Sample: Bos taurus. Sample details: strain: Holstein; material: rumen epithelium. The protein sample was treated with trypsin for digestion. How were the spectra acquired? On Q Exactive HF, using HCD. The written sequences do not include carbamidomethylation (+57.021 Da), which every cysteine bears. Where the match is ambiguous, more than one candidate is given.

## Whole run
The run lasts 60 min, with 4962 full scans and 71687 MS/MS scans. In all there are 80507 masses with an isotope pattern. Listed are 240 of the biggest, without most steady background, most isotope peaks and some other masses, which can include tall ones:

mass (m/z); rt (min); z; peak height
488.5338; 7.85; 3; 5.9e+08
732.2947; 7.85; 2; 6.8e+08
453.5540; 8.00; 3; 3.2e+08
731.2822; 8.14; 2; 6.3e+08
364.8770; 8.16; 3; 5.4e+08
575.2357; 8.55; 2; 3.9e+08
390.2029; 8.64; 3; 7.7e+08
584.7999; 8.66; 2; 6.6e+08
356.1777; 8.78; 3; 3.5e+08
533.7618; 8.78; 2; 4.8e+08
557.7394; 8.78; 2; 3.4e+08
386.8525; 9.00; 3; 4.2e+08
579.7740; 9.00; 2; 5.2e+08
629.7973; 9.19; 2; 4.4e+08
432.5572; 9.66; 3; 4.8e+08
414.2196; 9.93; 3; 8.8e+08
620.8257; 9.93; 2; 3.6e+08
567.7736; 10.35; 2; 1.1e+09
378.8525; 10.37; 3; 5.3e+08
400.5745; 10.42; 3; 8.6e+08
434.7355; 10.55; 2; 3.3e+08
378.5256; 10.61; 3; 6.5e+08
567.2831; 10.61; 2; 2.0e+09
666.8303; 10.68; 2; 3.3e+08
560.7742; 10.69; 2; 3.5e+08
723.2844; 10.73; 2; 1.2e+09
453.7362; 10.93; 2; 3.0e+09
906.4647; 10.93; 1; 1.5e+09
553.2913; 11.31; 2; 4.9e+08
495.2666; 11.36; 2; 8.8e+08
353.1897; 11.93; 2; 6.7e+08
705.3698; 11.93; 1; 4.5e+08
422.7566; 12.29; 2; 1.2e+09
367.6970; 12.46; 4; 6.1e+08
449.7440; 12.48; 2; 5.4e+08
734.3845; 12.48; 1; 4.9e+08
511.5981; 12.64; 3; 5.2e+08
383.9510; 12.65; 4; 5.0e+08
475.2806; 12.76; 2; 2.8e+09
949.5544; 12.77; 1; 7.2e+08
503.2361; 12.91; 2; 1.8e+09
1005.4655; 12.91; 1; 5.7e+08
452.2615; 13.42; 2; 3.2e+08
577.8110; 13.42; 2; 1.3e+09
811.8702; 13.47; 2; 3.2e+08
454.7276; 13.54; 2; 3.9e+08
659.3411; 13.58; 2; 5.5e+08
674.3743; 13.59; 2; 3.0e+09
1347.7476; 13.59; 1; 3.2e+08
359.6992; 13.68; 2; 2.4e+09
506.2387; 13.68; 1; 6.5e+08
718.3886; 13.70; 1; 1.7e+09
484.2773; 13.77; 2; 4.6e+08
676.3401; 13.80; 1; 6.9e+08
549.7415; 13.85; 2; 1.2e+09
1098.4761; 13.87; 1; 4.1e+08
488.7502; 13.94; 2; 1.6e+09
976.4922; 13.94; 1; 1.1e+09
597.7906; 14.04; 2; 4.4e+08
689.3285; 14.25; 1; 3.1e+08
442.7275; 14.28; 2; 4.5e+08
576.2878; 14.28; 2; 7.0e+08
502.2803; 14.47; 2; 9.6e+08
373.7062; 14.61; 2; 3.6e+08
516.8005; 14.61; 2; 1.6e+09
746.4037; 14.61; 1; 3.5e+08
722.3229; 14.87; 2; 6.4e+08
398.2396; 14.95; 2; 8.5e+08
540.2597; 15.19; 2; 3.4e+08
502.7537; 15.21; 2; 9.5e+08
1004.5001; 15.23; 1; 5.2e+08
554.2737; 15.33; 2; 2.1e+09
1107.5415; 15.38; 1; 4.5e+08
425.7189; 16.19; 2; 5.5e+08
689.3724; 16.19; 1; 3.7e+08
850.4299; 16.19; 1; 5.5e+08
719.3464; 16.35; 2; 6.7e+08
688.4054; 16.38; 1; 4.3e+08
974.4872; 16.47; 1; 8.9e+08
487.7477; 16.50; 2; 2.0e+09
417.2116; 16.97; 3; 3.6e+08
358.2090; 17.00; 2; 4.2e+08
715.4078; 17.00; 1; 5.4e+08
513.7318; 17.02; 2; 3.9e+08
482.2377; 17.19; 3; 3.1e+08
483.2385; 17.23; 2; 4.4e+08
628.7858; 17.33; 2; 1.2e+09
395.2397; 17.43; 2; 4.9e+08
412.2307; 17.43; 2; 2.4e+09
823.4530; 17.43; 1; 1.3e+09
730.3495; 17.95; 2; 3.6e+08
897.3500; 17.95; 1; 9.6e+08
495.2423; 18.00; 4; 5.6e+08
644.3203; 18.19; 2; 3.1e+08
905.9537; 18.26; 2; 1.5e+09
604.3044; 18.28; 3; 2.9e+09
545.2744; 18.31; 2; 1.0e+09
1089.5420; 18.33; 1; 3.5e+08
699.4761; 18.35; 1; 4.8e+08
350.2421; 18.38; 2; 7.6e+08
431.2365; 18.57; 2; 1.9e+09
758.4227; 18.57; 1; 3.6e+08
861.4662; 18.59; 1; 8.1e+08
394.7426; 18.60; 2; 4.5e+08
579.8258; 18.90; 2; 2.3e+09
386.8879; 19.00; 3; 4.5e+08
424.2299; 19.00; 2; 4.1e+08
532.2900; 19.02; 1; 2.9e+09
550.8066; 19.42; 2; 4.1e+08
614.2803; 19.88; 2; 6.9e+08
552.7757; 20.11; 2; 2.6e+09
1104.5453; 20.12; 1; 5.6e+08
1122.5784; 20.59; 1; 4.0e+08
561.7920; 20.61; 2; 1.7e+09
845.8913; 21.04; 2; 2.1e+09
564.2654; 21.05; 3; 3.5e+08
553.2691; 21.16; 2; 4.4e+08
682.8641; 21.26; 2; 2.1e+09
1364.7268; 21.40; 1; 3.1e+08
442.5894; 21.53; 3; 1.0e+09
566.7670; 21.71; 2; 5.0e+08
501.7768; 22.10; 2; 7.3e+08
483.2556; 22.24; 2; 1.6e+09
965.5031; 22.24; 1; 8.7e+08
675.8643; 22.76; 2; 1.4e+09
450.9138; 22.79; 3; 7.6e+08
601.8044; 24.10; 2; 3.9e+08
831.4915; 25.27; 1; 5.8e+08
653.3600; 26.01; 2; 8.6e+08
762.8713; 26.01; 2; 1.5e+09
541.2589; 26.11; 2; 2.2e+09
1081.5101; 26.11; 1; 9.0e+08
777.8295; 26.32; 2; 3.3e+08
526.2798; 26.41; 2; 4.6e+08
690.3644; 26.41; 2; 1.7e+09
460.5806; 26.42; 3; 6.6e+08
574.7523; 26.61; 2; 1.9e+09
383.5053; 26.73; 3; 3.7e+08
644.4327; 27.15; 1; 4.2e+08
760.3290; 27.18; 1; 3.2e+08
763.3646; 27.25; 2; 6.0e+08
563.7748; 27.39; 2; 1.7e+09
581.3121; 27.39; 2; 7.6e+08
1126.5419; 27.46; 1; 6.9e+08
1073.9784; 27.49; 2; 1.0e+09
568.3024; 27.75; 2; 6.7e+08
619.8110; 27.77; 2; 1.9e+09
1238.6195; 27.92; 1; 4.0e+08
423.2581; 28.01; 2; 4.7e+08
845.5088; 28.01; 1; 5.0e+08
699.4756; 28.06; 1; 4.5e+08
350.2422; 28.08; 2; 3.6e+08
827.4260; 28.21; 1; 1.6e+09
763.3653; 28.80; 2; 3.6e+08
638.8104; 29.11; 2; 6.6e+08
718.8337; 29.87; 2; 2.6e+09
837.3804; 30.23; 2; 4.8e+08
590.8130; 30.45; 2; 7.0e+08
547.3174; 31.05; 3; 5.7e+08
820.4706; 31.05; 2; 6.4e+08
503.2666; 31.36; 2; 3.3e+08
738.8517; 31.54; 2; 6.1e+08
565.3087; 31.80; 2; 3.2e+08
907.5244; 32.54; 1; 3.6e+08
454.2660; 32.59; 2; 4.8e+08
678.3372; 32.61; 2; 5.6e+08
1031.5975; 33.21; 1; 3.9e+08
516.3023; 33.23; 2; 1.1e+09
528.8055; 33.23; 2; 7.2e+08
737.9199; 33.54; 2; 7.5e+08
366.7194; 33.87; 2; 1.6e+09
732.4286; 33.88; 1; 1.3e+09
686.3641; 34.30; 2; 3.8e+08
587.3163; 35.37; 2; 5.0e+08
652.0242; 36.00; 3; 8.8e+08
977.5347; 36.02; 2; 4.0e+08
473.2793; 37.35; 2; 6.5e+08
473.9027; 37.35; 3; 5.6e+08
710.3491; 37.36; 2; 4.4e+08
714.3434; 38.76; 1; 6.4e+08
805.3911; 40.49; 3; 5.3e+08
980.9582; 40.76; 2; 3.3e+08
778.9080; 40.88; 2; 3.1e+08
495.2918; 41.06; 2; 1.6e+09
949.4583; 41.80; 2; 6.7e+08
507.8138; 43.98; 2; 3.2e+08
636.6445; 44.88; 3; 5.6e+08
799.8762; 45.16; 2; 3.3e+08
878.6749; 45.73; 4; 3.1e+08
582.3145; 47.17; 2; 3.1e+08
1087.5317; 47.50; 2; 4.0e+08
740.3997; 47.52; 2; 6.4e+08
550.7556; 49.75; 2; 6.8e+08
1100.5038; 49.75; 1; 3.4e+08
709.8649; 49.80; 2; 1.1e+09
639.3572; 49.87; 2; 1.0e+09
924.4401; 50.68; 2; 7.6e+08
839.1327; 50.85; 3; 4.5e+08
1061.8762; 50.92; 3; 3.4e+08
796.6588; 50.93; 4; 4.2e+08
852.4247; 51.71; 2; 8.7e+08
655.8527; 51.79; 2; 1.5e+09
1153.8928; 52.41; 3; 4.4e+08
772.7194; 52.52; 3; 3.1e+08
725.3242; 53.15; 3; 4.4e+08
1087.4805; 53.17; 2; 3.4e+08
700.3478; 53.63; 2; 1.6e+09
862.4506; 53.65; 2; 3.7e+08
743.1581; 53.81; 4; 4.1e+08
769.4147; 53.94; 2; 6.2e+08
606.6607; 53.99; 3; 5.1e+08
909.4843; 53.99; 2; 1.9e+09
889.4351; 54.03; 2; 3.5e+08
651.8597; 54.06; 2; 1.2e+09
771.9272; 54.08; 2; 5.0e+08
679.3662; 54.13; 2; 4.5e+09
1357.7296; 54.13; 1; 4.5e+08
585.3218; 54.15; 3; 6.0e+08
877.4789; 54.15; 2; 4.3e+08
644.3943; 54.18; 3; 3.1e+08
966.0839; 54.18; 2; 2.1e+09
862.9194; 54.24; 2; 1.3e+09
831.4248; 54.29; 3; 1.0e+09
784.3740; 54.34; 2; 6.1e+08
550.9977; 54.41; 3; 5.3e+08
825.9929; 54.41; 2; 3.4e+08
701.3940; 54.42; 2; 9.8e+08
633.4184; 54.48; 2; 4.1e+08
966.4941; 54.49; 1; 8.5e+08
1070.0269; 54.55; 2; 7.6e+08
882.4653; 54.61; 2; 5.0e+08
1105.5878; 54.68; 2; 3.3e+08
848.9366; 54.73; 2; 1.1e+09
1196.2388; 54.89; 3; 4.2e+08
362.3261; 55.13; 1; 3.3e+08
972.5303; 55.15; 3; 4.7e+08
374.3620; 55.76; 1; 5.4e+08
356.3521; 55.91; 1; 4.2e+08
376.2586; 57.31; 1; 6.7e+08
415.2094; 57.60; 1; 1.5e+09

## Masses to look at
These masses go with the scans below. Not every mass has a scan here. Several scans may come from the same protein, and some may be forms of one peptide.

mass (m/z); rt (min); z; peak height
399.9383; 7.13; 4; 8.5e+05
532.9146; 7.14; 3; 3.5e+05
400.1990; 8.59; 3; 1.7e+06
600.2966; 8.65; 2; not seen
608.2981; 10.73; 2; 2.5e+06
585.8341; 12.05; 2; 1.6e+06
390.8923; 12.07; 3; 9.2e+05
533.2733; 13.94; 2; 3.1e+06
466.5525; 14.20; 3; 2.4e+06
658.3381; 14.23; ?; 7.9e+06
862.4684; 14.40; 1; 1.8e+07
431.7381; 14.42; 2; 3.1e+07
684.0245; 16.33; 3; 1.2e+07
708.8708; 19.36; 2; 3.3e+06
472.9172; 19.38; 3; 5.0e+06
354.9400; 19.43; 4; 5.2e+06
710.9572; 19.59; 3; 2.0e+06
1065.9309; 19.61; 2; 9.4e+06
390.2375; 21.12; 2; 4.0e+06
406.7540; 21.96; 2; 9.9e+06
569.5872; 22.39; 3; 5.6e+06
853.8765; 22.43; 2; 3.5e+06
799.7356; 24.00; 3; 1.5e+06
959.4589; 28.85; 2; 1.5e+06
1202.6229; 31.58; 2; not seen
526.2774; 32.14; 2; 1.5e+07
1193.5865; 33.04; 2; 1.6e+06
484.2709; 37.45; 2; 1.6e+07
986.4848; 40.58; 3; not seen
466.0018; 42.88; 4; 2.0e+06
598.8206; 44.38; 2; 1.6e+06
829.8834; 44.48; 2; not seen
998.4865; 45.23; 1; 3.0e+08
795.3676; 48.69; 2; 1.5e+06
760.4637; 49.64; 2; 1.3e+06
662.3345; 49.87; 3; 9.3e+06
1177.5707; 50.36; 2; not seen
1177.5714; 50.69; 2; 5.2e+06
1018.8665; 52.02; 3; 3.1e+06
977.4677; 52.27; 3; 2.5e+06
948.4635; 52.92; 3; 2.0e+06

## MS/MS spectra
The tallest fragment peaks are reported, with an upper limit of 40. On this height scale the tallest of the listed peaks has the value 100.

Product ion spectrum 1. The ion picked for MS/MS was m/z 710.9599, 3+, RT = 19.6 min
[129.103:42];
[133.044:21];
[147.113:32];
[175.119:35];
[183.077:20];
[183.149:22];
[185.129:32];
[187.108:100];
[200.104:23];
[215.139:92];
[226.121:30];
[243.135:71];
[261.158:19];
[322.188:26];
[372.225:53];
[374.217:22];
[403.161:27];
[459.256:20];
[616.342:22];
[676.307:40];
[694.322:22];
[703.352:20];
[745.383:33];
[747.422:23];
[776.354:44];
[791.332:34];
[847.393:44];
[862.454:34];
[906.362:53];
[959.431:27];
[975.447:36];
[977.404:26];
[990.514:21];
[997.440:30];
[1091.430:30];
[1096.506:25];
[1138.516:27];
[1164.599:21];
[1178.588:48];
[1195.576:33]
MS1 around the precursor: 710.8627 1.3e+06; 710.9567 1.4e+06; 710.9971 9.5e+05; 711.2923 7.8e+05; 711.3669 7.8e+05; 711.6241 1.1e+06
Assignments: 129.103: y1-H2O+ | 133.044: immonium C(cam) | 147.113: y1+ | 215.139: a2+ | 243.135: b2+ | 372.225: y3+ | 403.161: b3+ | 459.256: y4+ | 676.307: y6+ | 791.332: y7+ | 906.362: y8+ | 977.404: y9+ | 1091.430: y10+
Sequence: LECYSCVQNADDGCSPQK (prob. 99%)

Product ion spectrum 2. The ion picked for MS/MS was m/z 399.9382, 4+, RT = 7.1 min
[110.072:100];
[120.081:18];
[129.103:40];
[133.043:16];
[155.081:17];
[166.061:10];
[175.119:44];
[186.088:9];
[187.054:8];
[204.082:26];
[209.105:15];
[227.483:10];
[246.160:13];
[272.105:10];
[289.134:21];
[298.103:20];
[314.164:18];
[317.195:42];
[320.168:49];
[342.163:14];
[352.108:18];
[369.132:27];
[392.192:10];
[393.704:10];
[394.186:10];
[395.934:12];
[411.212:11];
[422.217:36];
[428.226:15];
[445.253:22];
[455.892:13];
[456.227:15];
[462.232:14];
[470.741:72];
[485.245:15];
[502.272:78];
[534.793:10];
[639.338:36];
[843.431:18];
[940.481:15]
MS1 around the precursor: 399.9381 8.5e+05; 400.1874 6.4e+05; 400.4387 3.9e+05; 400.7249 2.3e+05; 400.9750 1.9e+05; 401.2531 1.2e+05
Assignments: 110.072: immonium H | 120.081: immonium F | 133.043: a1+ | 155.081: internal PG | 175.119: y1+ | 186.088: internal GQ | 204.082: a2+ | 209.105: internal AH | 246.160: y2+ | 289.134: internal CK | 314.164: y9+++ | 317.195: y3+ | 320.168: y6++ | 369.132: b3+ | 393.704: y7++ | 394.186: internal HGQA | 422.217: y8++ | 428.226: y4-NH3+ | 445.253: y4+ | 455.892: y12+++ | 456.227: y12+++ isotope | 462.232: y9-NH3++ | 470.741: y9++ | 485.245: y5-NH3+ | 502.272: y5+ | 534.793: y10++ | 639.338: y6+ | 843.431: y8+ | 940.481: y9+
Sequence: CAHCKPGFHGQAAR (prob. 99%)

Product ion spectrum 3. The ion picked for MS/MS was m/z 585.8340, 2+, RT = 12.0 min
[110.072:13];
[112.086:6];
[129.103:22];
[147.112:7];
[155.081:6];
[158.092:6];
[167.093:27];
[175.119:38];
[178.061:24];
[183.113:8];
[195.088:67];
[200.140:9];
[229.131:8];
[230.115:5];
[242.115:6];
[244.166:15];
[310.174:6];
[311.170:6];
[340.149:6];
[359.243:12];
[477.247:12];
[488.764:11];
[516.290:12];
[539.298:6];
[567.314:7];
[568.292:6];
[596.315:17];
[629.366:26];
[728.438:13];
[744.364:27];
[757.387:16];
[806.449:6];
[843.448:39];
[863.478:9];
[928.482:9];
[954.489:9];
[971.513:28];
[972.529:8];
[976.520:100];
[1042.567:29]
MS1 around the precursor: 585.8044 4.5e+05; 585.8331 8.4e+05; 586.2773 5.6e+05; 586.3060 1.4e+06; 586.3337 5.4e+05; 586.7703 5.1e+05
Assignments: 112.086: immonium R-NH3 | 158.092: y1-NH3+ | 175.119: y1+ | 183.113: b2-NH3+ | 200.140: b2+ | 229.131: y2-NH3+ | 311.170: b3-NH3+ | 516.290: y5+ | 728.438: y7+ | 1042.567: y10+
Sequence: KAQDVLAAQAR (prob. 99%)

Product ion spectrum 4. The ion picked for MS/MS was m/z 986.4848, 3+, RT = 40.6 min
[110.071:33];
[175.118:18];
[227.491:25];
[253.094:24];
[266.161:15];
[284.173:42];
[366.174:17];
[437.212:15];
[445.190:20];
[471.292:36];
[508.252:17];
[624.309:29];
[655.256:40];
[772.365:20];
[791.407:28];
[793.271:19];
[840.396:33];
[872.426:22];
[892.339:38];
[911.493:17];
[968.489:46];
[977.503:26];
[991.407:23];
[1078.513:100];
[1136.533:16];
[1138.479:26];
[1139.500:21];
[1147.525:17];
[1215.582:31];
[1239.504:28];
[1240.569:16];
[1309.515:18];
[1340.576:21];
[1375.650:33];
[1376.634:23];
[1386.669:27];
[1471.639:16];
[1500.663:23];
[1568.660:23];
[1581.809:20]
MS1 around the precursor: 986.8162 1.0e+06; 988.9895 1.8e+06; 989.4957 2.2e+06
Assignments: 110.071: immonium H | 175.118: y1+ | 253.094: b2+ | 366.174: b3+ | 437.212: b4+ | 508.252: b5+ | 624.309: y6+ | 772.365: b15++ | 791.407: y15++ | 840.396: y16-NH3++ | 968.489: y19-H2O++ | 977.503: y19++ | 1078.513: y10+ | 1215.582: y11+ | 1375.650: b13+ | 1581.809: y15+
Sequence: DHLAAATHWASVDPAVVHPELN(deam)GAAYSR selected as M+1 (prob. 85%); else another sequence or form (prob. 15%)

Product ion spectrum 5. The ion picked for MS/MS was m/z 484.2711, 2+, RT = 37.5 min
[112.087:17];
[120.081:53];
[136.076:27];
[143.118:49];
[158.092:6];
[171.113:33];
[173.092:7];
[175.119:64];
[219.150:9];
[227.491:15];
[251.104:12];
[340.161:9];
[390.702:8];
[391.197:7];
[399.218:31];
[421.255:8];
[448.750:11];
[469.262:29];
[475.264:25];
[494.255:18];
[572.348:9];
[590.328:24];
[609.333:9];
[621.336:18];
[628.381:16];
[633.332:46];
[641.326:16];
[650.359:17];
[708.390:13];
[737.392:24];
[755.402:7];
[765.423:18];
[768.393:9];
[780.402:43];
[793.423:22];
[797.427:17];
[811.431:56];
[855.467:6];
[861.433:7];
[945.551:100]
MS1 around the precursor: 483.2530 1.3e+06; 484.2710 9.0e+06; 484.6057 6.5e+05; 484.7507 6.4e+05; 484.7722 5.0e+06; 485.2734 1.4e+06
Assignments: nothing assigned
Sequence: unassigned

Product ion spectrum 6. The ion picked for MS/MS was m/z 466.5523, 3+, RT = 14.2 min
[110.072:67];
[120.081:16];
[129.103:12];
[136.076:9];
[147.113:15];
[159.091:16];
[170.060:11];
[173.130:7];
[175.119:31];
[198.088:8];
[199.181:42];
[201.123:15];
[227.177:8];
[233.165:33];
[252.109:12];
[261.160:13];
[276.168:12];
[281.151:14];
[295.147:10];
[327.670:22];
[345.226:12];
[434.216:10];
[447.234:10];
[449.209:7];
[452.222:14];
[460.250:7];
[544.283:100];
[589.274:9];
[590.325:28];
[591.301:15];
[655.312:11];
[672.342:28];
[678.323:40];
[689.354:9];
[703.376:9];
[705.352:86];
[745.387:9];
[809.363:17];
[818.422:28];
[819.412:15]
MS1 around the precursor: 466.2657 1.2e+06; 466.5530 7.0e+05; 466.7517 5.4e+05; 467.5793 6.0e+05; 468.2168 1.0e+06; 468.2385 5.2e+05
Assignments: 110.072: immonium H | 175.119: y1+ | 252.109: b2+ | 295.147: b5++ | 345.226: y3+ | 434.216: b4-H2O+ | 452.222: b4+ | 460.250: y4+ | 589.274: b5+ | 591.301: y5+ | 678.323: y6+ | 809.363: y7+
Sequence: HNISHMSMDVAR (prob. 99%)

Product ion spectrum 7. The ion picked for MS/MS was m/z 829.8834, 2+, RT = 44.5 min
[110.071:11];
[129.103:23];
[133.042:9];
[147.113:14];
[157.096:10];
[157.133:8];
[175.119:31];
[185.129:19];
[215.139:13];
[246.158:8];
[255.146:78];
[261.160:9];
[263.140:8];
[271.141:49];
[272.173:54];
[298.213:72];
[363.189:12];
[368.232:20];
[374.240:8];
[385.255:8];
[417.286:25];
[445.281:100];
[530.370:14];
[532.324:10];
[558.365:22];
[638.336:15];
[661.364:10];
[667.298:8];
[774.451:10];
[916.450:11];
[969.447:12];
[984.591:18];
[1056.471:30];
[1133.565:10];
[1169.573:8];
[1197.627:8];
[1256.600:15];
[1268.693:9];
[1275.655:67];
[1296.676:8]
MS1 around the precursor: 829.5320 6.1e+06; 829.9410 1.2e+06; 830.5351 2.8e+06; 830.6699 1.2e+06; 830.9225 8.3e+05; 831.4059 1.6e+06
Assignments: 133.042: immonium C(cam) | 175.119: y1+ | 215.139: a2+ | 969.447: y7+ | 1056.471: y8+ | 1169.573: y9+ | 1256.600: y10+
Sequence: ELCSLSQEDFFQR (prob. 90%)

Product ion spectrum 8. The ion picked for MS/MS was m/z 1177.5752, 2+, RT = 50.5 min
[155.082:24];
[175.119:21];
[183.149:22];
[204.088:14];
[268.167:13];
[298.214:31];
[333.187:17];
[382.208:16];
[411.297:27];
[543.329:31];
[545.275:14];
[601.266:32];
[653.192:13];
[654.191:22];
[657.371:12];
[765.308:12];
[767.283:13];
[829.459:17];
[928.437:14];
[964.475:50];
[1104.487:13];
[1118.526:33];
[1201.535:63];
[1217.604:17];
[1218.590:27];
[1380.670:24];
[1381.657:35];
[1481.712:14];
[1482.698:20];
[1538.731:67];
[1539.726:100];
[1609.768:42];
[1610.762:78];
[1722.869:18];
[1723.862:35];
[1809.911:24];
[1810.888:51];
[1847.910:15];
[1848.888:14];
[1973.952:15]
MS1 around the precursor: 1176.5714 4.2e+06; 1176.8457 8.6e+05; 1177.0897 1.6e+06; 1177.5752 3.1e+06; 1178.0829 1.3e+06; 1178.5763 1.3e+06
Assignments: 155.082: b2+ | 175.119: y1+ | 268.167: b3+ | 333.187: y3+ | 382.208: b4+ | 543.329: y5+ | 545.275: b5+ | 657.371: y6+ | 829.459: y8+ | 1118.526: y10+ | 1217.604: y11+ | 1380.670: y12+ | 1481.712: y13+ | 1538.731: y14+ | 1539.726: y14+ isotope | 1609.768: y15+ | 1610.762: y15+ isotope | 1722.869: y16+ | 1723.862: y16+ isotope | 1809.911: y17+
Sequence: GPINYSLAGTYVCEATNPIGTR (prob. 99%)

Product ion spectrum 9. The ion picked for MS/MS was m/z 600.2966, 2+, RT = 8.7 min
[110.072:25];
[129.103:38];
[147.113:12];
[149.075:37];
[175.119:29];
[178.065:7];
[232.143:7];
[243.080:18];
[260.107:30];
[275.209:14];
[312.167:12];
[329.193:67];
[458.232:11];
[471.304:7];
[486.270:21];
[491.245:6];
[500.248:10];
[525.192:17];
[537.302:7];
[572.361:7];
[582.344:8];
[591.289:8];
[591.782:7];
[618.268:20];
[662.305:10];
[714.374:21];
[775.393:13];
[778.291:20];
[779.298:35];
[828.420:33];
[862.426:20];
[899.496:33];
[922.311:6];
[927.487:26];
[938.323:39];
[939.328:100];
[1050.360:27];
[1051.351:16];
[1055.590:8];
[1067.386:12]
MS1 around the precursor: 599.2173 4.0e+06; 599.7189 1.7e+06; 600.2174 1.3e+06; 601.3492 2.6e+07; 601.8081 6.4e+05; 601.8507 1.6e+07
Assignments: 110.072: immonium H | 175.119: y1+ | 491.245: y9-H2O++ | 500.248: y9++ | 591.289: prec-NH3++ | 662.305: y6+ | 775.393: y7+ | 862.426: y8+
Sequence: QAHSLSAEAER selected as M+1 (prob. 90%)

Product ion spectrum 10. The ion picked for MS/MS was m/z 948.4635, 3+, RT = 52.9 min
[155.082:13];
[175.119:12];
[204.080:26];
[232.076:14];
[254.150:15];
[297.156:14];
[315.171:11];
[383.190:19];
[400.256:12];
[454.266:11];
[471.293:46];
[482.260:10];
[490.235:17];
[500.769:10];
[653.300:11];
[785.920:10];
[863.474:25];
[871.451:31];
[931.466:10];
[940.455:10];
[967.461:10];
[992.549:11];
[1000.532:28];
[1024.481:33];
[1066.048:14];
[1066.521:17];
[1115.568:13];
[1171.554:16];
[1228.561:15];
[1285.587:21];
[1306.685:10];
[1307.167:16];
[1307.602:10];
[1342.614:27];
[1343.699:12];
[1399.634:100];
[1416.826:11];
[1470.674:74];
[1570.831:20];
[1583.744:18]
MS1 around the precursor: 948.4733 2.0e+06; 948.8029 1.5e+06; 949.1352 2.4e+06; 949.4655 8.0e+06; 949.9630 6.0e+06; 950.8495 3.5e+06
Assignments: 175.119: y1+ | 204.080: a2+ | 232.076: b2+ | 254.150: internal PGV | 383.190: internal PGVE | 482.260: internal PGVEV | 500.769: y9++ | 785.920: y15++ | 863.474: y8+ | 1000.532: y9+ | 1066.048: y20++ | 1115.568: y21++ | 1343.699: y12+ | 1570.831: y15+
Sequence: CAPGVEVCTEAVGAVETIHGQFSVAVR (prob. 90%)

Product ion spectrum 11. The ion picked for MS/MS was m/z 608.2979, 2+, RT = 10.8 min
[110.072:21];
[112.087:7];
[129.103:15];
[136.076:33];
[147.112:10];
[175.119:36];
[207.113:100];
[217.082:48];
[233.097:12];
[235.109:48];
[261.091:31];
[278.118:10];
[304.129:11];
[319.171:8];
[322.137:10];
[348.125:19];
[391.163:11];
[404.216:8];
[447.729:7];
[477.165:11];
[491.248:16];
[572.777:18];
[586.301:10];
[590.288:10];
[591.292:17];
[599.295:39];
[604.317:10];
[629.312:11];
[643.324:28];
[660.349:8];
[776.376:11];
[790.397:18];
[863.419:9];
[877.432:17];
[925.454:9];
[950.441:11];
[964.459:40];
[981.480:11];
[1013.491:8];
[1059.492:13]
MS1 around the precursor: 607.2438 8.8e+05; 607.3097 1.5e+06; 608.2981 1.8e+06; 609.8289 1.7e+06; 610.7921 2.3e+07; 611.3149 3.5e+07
Assignments: 112.087: immonium R-NH3 | 136.076: immonium Y | 175.119: y1+ | 207.113: a2+ | 235.109: b2+ | 304.129: b3-H2O+ | 319.171: y3+ | 322.137: b3+ | 391.163: b4-H2O+ | 404.216: y8++ | 447.729: y9++ | 491.248: y10++ | 572.777: y11++ | 586.301: y6-NH3+ | 599.295: prec-H2O++ | 643.324: y7-NH3+ | 660.349: y7+ | 790.397: y8-NH3+ | 877.432: y9-NH3+ | 964.459: y10-NH3+ | 981.480: y10+
Sequence: AYSSFGGGR(me)GSR (prob. 85%); else another sequence or form (prob. 15%)

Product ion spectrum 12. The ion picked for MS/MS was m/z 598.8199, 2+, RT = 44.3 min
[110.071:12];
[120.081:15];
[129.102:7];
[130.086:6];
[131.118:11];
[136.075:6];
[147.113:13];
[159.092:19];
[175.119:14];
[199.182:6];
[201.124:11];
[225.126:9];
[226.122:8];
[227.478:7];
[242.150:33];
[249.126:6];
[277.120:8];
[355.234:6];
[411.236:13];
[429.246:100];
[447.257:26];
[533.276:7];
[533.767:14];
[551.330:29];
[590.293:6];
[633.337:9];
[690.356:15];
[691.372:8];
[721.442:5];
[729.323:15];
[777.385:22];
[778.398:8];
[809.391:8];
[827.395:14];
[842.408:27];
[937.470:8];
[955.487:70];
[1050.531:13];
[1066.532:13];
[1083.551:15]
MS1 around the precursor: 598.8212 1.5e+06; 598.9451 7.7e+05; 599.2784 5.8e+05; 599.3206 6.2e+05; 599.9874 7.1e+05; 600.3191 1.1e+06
Assignments: 110.071: immonium H | 129.102: y1-H2O+ | 130.086: y1-NH3+ | 147.113: y1+ | 159.092: immonium W | 242.150: b3+ | 355.234: b4+ | 533.276: y10-H2O++ | 533.767: y10-NH3++ | 842.408: y7+ | 937.470: b9+ | 955.487: y8+ | 1050.531: b10+ | 1066.532: y10-NH3+ | 1083.551: y10+
Sequence: LAGLWGSDHLK (prob. 90%)

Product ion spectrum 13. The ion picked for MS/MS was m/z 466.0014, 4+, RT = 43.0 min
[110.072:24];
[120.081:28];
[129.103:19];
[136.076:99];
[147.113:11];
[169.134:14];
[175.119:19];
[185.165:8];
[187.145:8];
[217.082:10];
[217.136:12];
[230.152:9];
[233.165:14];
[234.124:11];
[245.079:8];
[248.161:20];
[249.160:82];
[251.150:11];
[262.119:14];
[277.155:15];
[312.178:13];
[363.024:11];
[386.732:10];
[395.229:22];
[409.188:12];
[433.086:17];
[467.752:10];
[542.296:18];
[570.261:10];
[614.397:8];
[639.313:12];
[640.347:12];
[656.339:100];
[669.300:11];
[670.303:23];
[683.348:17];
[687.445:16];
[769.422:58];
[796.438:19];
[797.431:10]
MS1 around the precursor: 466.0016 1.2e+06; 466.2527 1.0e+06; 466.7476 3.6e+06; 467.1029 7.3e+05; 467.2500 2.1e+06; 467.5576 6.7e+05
Assignments: 110.072: immonium H | 175.119: y1+ | 230.152: b2+ | 312.178: y2+ | 570.261: y4+ | 683.348: y5+ | 796.438: y6+
Sequence: TKDELEVIHLIEEHR (prob. 90%)

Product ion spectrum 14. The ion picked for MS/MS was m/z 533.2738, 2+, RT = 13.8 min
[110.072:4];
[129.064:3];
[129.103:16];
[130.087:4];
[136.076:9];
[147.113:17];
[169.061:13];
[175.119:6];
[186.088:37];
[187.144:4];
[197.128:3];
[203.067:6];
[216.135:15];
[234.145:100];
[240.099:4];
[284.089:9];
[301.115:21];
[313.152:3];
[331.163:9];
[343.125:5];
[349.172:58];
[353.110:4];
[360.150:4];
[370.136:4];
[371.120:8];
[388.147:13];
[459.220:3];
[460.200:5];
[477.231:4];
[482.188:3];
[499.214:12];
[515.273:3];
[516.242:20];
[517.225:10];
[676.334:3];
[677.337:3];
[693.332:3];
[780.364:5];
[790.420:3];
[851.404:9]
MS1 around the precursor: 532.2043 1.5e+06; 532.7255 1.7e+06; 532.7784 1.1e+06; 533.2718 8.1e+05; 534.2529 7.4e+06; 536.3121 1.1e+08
Assignments: 175.119: y1+ | 187.144: a2+ | 197.128: b2-H2O+ | 693.332: y6+ | 780.364: y7+ | 851.404: y8+
Sequence: LTASSTCGLR (prob. 90%); else LTSRQMDSK (prob. 5%)
More than one sequence is compatible with the scan.

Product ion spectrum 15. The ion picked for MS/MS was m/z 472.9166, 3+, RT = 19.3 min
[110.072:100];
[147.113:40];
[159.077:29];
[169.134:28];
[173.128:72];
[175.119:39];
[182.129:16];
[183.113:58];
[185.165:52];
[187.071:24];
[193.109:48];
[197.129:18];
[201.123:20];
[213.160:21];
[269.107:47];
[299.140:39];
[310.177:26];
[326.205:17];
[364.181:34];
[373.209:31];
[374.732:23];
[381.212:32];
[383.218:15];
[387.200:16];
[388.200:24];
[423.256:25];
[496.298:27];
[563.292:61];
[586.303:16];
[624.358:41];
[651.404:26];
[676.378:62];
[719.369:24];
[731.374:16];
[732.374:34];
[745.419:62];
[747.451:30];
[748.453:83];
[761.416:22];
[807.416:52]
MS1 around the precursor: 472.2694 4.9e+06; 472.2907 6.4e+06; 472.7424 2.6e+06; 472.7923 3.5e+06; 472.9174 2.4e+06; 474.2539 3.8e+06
Assignments: 110.072: immonium H | 175.119: y1+ | 381.212: y6++ | 383.218: y3+ | 496.298: y4+ | 586.303: b10++ | 624.358: y5+ | 761.416: y6+
Sequence: QVEDALHQLHAR (prob. 99%)

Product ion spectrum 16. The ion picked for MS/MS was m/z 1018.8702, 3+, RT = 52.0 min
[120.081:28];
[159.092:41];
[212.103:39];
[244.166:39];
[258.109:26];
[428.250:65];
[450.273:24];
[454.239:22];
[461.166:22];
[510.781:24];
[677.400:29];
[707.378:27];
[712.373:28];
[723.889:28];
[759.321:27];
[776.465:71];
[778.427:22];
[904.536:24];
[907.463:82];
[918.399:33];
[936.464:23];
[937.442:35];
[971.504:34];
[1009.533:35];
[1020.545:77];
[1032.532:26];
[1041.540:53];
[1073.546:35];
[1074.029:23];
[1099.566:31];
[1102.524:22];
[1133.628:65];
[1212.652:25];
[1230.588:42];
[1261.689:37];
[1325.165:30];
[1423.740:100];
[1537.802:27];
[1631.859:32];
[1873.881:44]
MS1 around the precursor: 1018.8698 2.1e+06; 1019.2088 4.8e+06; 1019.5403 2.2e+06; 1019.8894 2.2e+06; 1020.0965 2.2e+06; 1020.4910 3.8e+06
Assignments: 212.103: internal NP | 244.166: y2+ | 428.250: y4+ | 454.239: b9++ | 510.781: b10++ | 707.378: b7+ | 712.373: y13++ | 723.889: b14++ | 778.427: b8+ | 907.463: b9+ | 971.504: y9+ | 1020.545: b10+ | 1099.566: y10+ | 1133.628: b11+ | 1212.652: y11+ | 1261.689: b12+ | 1423.740: y13+ | 1537.802: y14+ | 1631.859: b16+
Sequence: HGLANLTAELLQQGANPNLQTEEALPSPK (prob. 99%)
Another precursor seems to contribute: EAGFPPGVVNIVPGYGPTAGAAISSHMDVDK/3 at m/z 1018.51, with 258.109: b3+ | 918.399: y8+ | 1102.524: y10+ | 1873.881: y19+

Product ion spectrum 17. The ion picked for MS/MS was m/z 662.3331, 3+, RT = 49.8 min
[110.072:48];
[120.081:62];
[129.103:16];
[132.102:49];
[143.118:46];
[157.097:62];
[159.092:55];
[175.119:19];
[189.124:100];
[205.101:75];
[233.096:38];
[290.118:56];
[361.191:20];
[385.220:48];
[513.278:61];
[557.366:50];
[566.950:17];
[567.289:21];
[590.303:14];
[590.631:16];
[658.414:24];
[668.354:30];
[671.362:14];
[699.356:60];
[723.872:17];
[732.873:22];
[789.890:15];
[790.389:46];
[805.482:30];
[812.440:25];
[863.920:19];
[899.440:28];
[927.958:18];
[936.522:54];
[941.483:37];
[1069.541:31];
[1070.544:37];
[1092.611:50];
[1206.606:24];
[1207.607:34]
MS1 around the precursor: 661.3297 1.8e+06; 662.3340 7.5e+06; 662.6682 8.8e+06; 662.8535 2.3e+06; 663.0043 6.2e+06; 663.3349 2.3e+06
Assignments: 110.072: immonium H | 120.081: immonium F | 132.102: y1+ | 159.092: immonium W | 189.124: y2+ | 385.220: b3+ | 513.278: b4+ | 671.362: a5+ | 699.356: b5+ | 789.890: b12++ | 812.440: b6+ | 941.483: b7+ | 1069.541: b8+ | 1070.544: b8+ isotope | 1206.606: b9+ | 1207.607: b9+ isotope
Sequence: RLDQWLEQHKEDFAGL (prob. 99%)

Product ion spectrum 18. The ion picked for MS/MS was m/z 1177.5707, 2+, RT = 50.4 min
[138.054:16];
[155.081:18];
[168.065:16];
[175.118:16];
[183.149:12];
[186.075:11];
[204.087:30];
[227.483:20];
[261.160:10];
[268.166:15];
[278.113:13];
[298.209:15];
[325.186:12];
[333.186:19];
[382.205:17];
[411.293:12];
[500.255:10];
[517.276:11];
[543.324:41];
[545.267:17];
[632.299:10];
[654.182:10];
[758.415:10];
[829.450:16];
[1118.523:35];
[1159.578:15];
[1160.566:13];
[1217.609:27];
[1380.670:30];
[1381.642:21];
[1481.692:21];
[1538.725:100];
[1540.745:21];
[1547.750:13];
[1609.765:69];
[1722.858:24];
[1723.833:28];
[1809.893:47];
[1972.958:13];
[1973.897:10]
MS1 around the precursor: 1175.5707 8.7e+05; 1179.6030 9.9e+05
Same precursor as scan 8 and at about the same time. The peaks in common include that scan's y10+, y11+, y12+, y13+, y14+, y15+, y16+ and y17+.
Assignments: 155.081: b2+ | 175.118: y1+ | 268.166: b3+ | 278.113: internal NY | 325.186: internal PIN | 333.186: y3+ | 382.205: b4+ | 517.276: a5+ | 543.324: y5+ | 545.267: b5+ | 632.299: b6+ | 758.415: y7+ | 829.450: y8+ | 1118.523: y10+ | 1217.609: y11+ | 1380.670: y12+ | 1481.692: y13+ | 1538.725: y14+ | 1609.765: y15+ | 1722.858: y16+ | 1809.893: y17+ | 1972.958: y18+
Sequence: GPINYSLAGTYVCEATNPIGTR (prob. 99%)

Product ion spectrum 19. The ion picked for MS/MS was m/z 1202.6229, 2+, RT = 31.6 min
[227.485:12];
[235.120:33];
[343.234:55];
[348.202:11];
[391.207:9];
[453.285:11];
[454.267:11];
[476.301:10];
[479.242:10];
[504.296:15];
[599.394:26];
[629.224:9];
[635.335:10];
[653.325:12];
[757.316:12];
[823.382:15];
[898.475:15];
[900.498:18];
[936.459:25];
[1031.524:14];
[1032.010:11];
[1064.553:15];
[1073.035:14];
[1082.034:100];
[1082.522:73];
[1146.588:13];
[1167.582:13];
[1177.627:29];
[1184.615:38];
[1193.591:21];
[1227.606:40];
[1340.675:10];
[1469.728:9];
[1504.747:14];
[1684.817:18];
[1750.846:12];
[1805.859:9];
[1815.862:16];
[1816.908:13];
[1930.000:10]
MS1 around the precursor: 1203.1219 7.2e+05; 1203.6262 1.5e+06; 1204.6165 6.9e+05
Assignments: 235.120: internal PH | 343.234: y3+ | 348.202: internal PHL | 453.285: y4-H2O+ | 454.267: y4-NH3+ | 476.301: b4+ | 479.242: internal PHLM | 599.394: y5+ | 629.224: internal PDDWD | 757.316: internal PDDWDK | 900.498: y7+ | 1064.553: b9+ | 1073.035: y18-H2O++ | 1082.034: y18++ | 1177.627: b10+ | 1227.606: y10+ | 1340.675: y11+ | 1469.728: y12+ | 1504.747: b13+ | 1684.817: y14+ | 1805.859: b15+ | 1815.862: y15+
Sequence: IKPHLMSQELPDDWDKQPVK (prob. 99%)

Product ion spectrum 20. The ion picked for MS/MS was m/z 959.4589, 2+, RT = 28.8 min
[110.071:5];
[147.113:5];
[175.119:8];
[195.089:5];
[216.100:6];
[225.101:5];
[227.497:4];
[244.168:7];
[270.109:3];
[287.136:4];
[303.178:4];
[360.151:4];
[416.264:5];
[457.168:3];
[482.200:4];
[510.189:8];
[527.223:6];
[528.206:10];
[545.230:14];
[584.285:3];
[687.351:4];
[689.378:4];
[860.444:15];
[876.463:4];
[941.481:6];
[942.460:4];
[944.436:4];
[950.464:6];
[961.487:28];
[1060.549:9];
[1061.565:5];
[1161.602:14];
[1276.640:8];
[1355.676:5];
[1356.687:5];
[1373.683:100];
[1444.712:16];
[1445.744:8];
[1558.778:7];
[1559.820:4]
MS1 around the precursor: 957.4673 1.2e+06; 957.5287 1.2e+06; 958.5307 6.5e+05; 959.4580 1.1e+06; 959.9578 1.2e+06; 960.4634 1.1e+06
Assignments: 175.119: y1+ | 287.136: internal TNA | 303.178: y2+ | 360.151: b4+ | 416.264: y3+ | 457.168: b5-NH3+ | 527.223: b6-H2O+ | 528.206: b6-NH3+ | 545.230: b6+ | 687.351: y12++ | 689.378: y5+ | 860.444: y7+ | 950.464: prec-H2O++ | 961.487: y8+ | 1060.549: y9+ | 1161.602: y10+ | 1276.640: y11+ | 1355.676: y12-H2O+ | 1356.687: y12-H2O+ isotope | 1373.683: y12+ | 1444.712: y13+ | 1558.778: y14+
Sequence: GSNTNAPDTVTGNCLLQR (prob. 99%)

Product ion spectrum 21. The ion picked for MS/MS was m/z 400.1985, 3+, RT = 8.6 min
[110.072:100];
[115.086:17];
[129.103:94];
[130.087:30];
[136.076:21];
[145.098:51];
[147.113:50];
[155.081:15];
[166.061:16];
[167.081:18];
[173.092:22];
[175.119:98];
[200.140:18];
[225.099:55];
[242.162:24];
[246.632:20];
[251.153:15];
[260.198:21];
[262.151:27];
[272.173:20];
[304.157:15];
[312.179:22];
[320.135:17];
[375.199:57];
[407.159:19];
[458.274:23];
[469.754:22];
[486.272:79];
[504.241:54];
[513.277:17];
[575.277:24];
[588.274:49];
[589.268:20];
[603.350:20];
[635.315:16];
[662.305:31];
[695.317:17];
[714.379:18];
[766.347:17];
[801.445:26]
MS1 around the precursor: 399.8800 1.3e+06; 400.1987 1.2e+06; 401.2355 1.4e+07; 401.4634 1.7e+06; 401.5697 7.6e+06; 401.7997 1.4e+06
Assignments: 110.072: immonium H | 175.119: y1+ | 304.157: y2+ | 320.135: b3-NH3+ | 375.199: y3+ | 407.159: b4-NH3+ | 504.241: y4+ | 575.277: y5+ | 662.305: y6+
Sequence: QAHSLSAEAER (prob. 99%)

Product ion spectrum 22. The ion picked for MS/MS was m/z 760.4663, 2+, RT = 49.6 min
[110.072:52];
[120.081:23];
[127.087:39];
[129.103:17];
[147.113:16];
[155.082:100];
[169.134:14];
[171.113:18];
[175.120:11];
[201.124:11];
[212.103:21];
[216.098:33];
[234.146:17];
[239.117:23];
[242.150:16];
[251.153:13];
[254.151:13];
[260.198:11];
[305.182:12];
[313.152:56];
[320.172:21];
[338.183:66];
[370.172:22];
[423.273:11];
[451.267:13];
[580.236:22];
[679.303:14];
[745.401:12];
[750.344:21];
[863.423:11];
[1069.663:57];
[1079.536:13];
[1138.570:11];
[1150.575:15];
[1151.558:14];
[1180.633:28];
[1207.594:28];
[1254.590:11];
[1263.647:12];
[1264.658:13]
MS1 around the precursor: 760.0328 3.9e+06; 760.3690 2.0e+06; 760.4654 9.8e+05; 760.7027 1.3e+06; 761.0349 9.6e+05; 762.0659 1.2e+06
Assignments: 110.072: immonium H | 129.103: y1-H2O+ | 147.113: y1+ | 201.124: b2+ | 260.198: y2+ | 320.172: b3-H2O+ | 338.183: b3+ | 423.273: a4+ | 451.267: b4+ | 1069.663: y10+
Sequence: LSHLPLSLTALNLK (prob. 90%)

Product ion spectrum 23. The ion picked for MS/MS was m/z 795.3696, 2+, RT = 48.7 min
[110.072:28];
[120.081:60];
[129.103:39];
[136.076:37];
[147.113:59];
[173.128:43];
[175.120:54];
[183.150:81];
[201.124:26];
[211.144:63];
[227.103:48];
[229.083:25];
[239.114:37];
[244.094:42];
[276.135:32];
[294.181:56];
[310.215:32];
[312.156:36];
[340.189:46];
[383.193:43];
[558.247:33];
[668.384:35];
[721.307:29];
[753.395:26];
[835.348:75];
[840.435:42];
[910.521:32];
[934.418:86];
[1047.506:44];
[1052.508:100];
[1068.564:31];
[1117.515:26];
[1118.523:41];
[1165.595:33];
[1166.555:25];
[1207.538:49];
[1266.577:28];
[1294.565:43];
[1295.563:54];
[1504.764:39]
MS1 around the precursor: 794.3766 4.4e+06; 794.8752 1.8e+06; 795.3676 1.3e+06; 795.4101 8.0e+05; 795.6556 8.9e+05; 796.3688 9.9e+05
Assignments: 110.072: immonium H | 136.076: immonium Y | 175.120: y1+ | 312.156: b3+ | 383.193: b4+ | 558.247: y4+ | 721.307: y5+ | 835.348: y6+ | 934.418: y7+ | 1047.506: y8+ | 1207.538: y9+
Sequence: (pyro)-QSLACIVNYHMDR (prob. 99%)

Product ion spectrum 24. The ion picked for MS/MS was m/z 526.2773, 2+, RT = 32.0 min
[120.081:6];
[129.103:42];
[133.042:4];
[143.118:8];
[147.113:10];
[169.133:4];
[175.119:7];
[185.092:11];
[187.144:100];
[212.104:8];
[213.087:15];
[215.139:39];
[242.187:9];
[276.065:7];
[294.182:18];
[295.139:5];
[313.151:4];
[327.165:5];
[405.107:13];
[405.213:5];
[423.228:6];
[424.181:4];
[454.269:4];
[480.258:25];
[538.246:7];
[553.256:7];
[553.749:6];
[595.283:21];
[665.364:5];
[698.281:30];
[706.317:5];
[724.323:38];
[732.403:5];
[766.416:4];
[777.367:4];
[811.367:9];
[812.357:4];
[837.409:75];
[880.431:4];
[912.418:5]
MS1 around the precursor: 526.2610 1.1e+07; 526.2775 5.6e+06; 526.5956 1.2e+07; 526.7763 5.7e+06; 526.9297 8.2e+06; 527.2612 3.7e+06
Assignments: 120.081: immonium F | 175.119: y1+ | 187.144: a2+ | 215.139: b2+ | 423.228: y3+ | 480.258: y4+ | 595.283: y5+ | 706.317: y6-H2O+ | 724.323: y6+ | 837.409: y7+
Sequence: TLLEDGTFR (prob. 99%)

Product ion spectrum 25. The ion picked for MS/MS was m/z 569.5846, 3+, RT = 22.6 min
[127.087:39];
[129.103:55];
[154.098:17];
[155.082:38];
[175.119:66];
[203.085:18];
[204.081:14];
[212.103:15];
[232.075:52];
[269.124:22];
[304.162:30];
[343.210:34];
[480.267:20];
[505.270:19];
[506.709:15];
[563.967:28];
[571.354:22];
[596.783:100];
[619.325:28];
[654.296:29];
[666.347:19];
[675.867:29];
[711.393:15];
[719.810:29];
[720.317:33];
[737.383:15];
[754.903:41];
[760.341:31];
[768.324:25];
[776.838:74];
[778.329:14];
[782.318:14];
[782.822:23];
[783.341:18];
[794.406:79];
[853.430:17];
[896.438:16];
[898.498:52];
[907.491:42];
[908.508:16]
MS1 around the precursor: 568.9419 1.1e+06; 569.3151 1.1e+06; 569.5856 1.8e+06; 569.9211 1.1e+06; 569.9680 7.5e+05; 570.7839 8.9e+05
Assignments: 127.087: a2+ | 155.082: b2+ | 175.119: y1+ | 269.124: b3+ | 304.162: y2+ | 596.783: y9++ | 654.296: y10++ | 719.810: y11++ | 720.317: y11++ isotope | 760.341: y6+ | 768.324: y12-NH3++ | 776.838: y12++
Sequence: GPNMDFREPTEEER (prob. 99%)

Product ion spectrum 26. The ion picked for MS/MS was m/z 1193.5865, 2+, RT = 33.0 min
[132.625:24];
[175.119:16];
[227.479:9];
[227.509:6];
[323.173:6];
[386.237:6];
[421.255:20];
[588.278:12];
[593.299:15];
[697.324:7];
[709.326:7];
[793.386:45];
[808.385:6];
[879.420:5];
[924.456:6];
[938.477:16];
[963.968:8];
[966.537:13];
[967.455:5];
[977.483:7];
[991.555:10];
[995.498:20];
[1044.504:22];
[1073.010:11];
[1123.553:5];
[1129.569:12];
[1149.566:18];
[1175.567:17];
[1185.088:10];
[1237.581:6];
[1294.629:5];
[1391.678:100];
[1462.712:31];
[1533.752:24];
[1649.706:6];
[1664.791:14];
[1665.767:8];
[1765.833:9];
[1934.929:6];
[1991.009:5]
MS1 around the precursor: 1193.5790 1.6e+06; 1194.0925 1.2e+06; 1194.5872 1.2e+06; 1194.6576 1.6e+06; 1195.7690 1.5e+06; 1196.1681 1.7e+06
Assignments: 175.119: y1+ | 323.173: internal PGPA | 588.278: y8+ | 924.456: b11+ | 938.477: y12+ | 967.455: y25++ | 977.483: b12-H2O+ | 995.498: b12+ | 1044.504: y27++ | 1073.010: y28++ | 1123.553: y15+ | 1129.569: y29++ | 1149.566: b14+ | 1185.088: prec-NH3++ | 1237.581: y17+ | 1294.629: y18+ | 1391.678: b18+ | 1462.712: y20+ | 1533.752: y21+ | 1664.791: y22+ | 1765.833: y23+
Sequence: GALGPGPATMAAPGGGGAGPPGVGGGGAGGR (prob. 99%)

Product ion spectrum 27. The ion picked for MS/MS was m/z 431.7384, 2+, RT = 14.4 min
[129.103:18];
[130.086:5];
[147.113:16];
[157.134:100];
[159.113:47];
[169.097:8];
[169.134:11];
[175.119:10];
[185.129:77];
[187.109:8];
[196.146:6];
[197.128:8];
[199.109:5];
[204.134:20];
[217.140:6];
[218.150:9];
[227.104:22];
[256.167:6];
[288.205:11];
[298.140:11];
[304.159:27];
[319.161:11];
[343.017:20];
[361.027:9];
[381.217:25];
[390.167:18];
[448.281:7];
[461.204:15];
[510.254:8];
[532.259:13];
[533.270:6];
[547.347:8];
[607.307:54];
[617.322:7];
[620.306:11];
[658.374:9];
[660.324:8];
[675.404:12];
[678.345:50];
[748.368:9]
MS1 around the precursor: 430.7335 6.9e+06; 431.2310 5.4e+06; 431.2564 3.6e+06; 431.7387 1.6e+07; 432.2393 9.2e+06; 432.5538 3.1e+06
Assignments: 129.103: y1-H2O+ | 130.086: y1-NH3+ | 147.113: y1+ | 157.134: a2+ | 169.097: internal AP | 185.129: b2+ | 199.109: internal PE-CO | 218.150: y2+ | 227.104: internal PE | 256.167: b3+ | 298.140: internal APE | 304.159: y5++ | 381.217: y3+ | 390.167: internal PEY | 461.204: internal APEY | 510.254: y4+ | 607.307: y5+ | 660.324: y6-H2O+ | 678.345: y6+
Sequence: ALAPEYAK (prob. 99%)

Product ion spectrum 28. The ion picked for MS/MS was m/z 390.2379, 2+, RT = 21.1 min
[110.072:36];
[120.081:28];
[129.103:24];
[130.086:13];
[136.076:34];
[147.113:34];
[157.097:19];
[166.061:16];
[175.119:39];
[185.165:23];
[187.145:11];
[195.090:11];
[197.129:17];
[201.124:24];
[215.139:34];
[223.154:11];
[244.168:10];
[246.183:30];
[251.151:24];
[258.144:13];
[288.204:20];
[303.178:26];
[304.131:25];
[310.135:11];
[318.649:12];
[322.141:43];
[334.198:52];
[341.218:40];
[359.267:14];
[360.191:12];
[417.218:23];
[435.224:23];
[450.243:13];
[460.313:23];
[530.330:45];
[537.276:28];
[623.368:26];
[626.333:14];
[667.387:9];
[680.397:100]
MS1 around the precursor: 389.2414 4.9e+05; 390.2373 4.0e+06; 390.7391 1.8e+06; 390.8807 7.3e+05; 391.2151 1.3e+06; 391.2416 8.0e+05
Assignments: 129.103: a2+ | 130.086: y1-NH3+ | 136.076: immonium Y | 147.113: y1+ | 157.097: b2+ | 246.183: y2+ | 304.131: internal GYT-H2O | 322.141: internal GYT | 359.267: y3+ | 435.224: internal GYTL | 460.313: y4+ | 623.368: y5+ | 680.397: y6+
Sequence: VGYTLVK (prob. 99%)

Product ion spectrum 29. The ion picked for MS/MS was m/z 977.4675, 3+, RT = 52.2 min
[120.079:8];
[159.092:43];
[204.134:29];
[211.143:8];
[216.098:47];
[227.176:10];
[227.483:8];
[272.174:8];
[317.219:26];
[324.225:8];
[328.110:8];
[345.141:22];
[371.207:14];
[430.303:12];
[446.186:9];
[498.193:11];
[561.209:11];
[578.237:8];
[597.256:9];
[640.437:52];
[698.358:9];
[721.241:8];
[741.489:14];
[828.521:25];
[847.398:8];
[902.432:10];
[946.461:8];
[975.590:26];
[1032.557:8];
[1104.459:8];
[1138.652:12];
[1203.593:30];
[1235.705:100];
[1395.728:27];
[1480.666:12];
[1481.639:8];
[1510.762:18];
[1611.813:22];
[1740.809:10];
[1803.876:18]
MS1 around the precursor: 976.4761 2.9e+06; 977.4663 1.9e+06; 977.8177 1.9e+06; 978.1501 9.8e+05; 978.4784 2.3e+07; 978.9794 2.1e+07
Assignments: 120.079: immonium F | 159.092: immonium W | 371.207: b3+ | 902.432: y16++ | 1104.459: y10+ | 1480.666: y13+ | 1803.876: y16+
Sequence: ALWLSDNQAQPLLTFQTDTDHTTGEK (prob. 60%); else another sequence or form (prob. 40%)

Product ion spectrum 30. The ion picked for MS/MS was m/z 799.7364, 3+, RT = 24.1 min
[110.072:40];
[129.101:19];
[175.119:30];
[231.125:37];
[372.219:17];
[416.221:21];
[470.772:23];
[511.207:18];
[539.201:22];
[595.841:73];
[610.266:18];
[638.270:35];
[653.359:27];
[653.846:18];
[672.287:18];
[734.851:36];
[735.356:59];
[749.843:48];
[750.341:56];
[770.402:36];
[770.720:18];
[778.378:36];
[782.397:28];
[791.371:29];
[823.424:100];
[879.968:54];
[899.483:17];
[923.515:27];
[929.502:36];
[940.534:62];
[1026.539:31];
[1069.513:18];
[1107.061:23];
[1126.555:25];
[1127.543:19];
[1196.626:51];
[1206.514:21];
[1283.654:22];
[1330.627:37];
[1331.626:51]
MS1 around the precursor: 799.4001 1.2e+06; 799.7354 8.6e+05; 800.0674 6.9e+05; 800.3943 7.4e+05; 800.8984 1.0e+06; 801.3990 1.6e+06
Assignments: 110.072: immonium H | 175.119: y1+ | 416.221: y4+ | 470.772: y9++ | 511.207: a5+ | 539.201: b5+ | 595.841: y11++ | 638.270: b6+ | 653.359: y12++ | 672.287: b12++ | 823.424: y15++ | 879.968: y16++ | 923.515: y9-NH3+ | 929.502: y17++ | 940.534: y9+ | 1026.539: y19++ | 1206.514: b11+
Sequence: SPCGHVLPQDDHIPGTLRPGSR selected as M+1 (prob. 90%)

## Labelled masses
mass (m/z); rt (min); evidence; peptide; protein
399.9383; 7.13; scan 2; CAHCKPGFHGQAAR; LAMB2
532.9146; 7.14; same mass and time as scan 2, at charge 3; CAHCKPGFHGQAAR; LAMB2
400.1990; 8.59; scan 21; QAHSLSAEAER; LAMB2
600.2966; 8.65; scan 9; QAHSLSAEAER selected as M+1; LAMB2
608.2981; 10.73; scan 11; AYSSFGGGR(me)GSR; EIF4H
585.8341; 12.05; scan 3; KAQDVLAAQAR; LAMB2
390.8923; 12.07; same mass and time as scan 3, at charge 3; KAQDVLAAQAR; LAMB2
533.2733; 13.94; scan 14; LTASSTCGLR; LAMB2
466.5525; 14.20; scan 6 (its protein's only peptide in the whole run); HNISHMSMDVAR; WDFY1 (rests on one peptide)
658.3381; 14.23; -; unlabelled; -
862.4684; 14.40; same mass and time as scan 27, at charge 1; ALAPEYAK; P4HB
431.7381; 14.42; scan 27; ALAPEYAK; P4HB
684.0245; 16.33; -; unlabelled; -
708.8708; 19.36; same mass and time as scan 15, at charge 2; QVEDALHQLHAR; PSMD9
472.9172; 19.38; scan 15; QVEDALHQLHAR; PSMD9
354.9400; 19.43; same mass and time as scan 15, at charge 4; QVEDALHQLHAR; PSMD9
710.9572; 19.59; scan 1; LECYSCVQNADDGCSPQK; LYPD3
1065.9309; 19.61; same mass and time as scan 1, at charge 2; LECYSCVQNADDGCSPQK; LYPD3
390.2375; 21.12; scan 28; VGYTLVK; COL4A6
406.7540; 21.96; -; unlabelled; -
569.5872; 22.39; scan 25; GPNMDFREPTEEER; EIF4H
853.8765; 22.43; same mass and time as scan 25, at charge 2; GPNMDFREPTEEER; EIF4H
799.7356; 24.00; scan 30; SPCGHVLPQDDHIPGTLRPGSR selected as M+1; LAMB2
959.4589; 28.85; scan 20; GSNTNAPDTVTGNCLLQR; ANKFY1
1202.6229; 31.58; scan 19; IKPHLMSQELPDDWDKQPVK; P4HB
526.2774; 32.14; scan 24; TLLEDGTFR; NMRAL1
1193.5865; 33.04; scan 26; GALGPGPATMAAPGGGGAGPPGVGGGGAGGR; OSBP
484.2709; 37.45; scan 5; unlabelled; -
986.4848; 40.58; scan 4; DHLAAATHWASVDPAVVHPELN(deam)GAAYSR selected as M+1; CTBP1
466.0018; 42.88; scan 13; TKDELEVIHLIEEHR; RO60
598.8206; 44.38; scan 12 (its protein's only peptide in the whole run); LAGLWGSDHLK; VSX1 (rests on one peptide)
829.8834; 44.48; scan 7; ELCSLSQEDFFQR; GABPA
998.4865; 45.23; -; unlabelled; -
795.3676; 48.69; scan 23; (pyro)-QSLACIVNYHMDR; NECTIN1
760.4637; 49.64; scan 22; LSHLPLSLTALNLK; LRRC1
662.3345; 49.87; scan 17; RLDQWLEQHKEDFAGL; NMRAL1
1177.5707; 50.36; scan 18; GPINYSLAGTYVCEATNPIGTR; NECTIN1
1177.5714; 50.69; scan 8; GPINYSLAGTYVCEATNPIGTR; NECTIN1
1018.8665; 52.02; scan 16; HGLANLTAELLQQGANPNLQTEEALPSPK; ANKFY1
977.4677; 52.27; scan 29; ALWLSDNQAQPLLTFQTDTDHTTGEK (uncertain); LRRC1, if the peptide is right
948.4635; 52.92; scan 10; CAPGVEVCTEAVGAVETIHGQFSVAVR; LYPD3

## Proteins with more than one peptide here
- Scans 1 and 10: 2 peptides of Ly6/PLAUR domain-containing protein 3 (LYPD3, F1MHK5). These scans cover residues 33-50 and 56-82 of its 358 residues.
- Scans 2, 3, 9, 14, 21 and 30: 5 peptides of Laminin subunit beta-2 (LAMB2, E1BDK6). These scans cover residues 66-75, 656-677, 1023-1036, 1339-1349 and 1724-1734 of its 1802 residues.
- Scans 8, 18 and 23: 2 peptides of Nectin-1 (NECTIN1, A0AAA9SIV1). These scans cover residues 222-234 and 304-325 of its 515 residues.
- Scans 11 and 25: 2 peptides of Eukaryotic translation initiation factor 4H (EIF4H, Q1JPH6). These scans cover residues 11-22 and 172-185 of its 228 residues.
- Scans 16 and 20: 2 peptides of Rabankyrin-5 (ANKFY1, A0A3Q1MD15). These scans cover residues 470-487 and 524-552 of its 1193 residues.
- Scans 17 and 24: 2 peptides of NmrA-like family domain-containing protein 1 (NMRAL1, Q0VCN1). These scans cover residues 23-31 and 284-299 of its 299 residues.
- Scans 19 and 27: 2 peptides of Protein disulfide-isomerase (P4HB, P05307). These scans cover residues 60-67 and 353-372 of its 510 residues.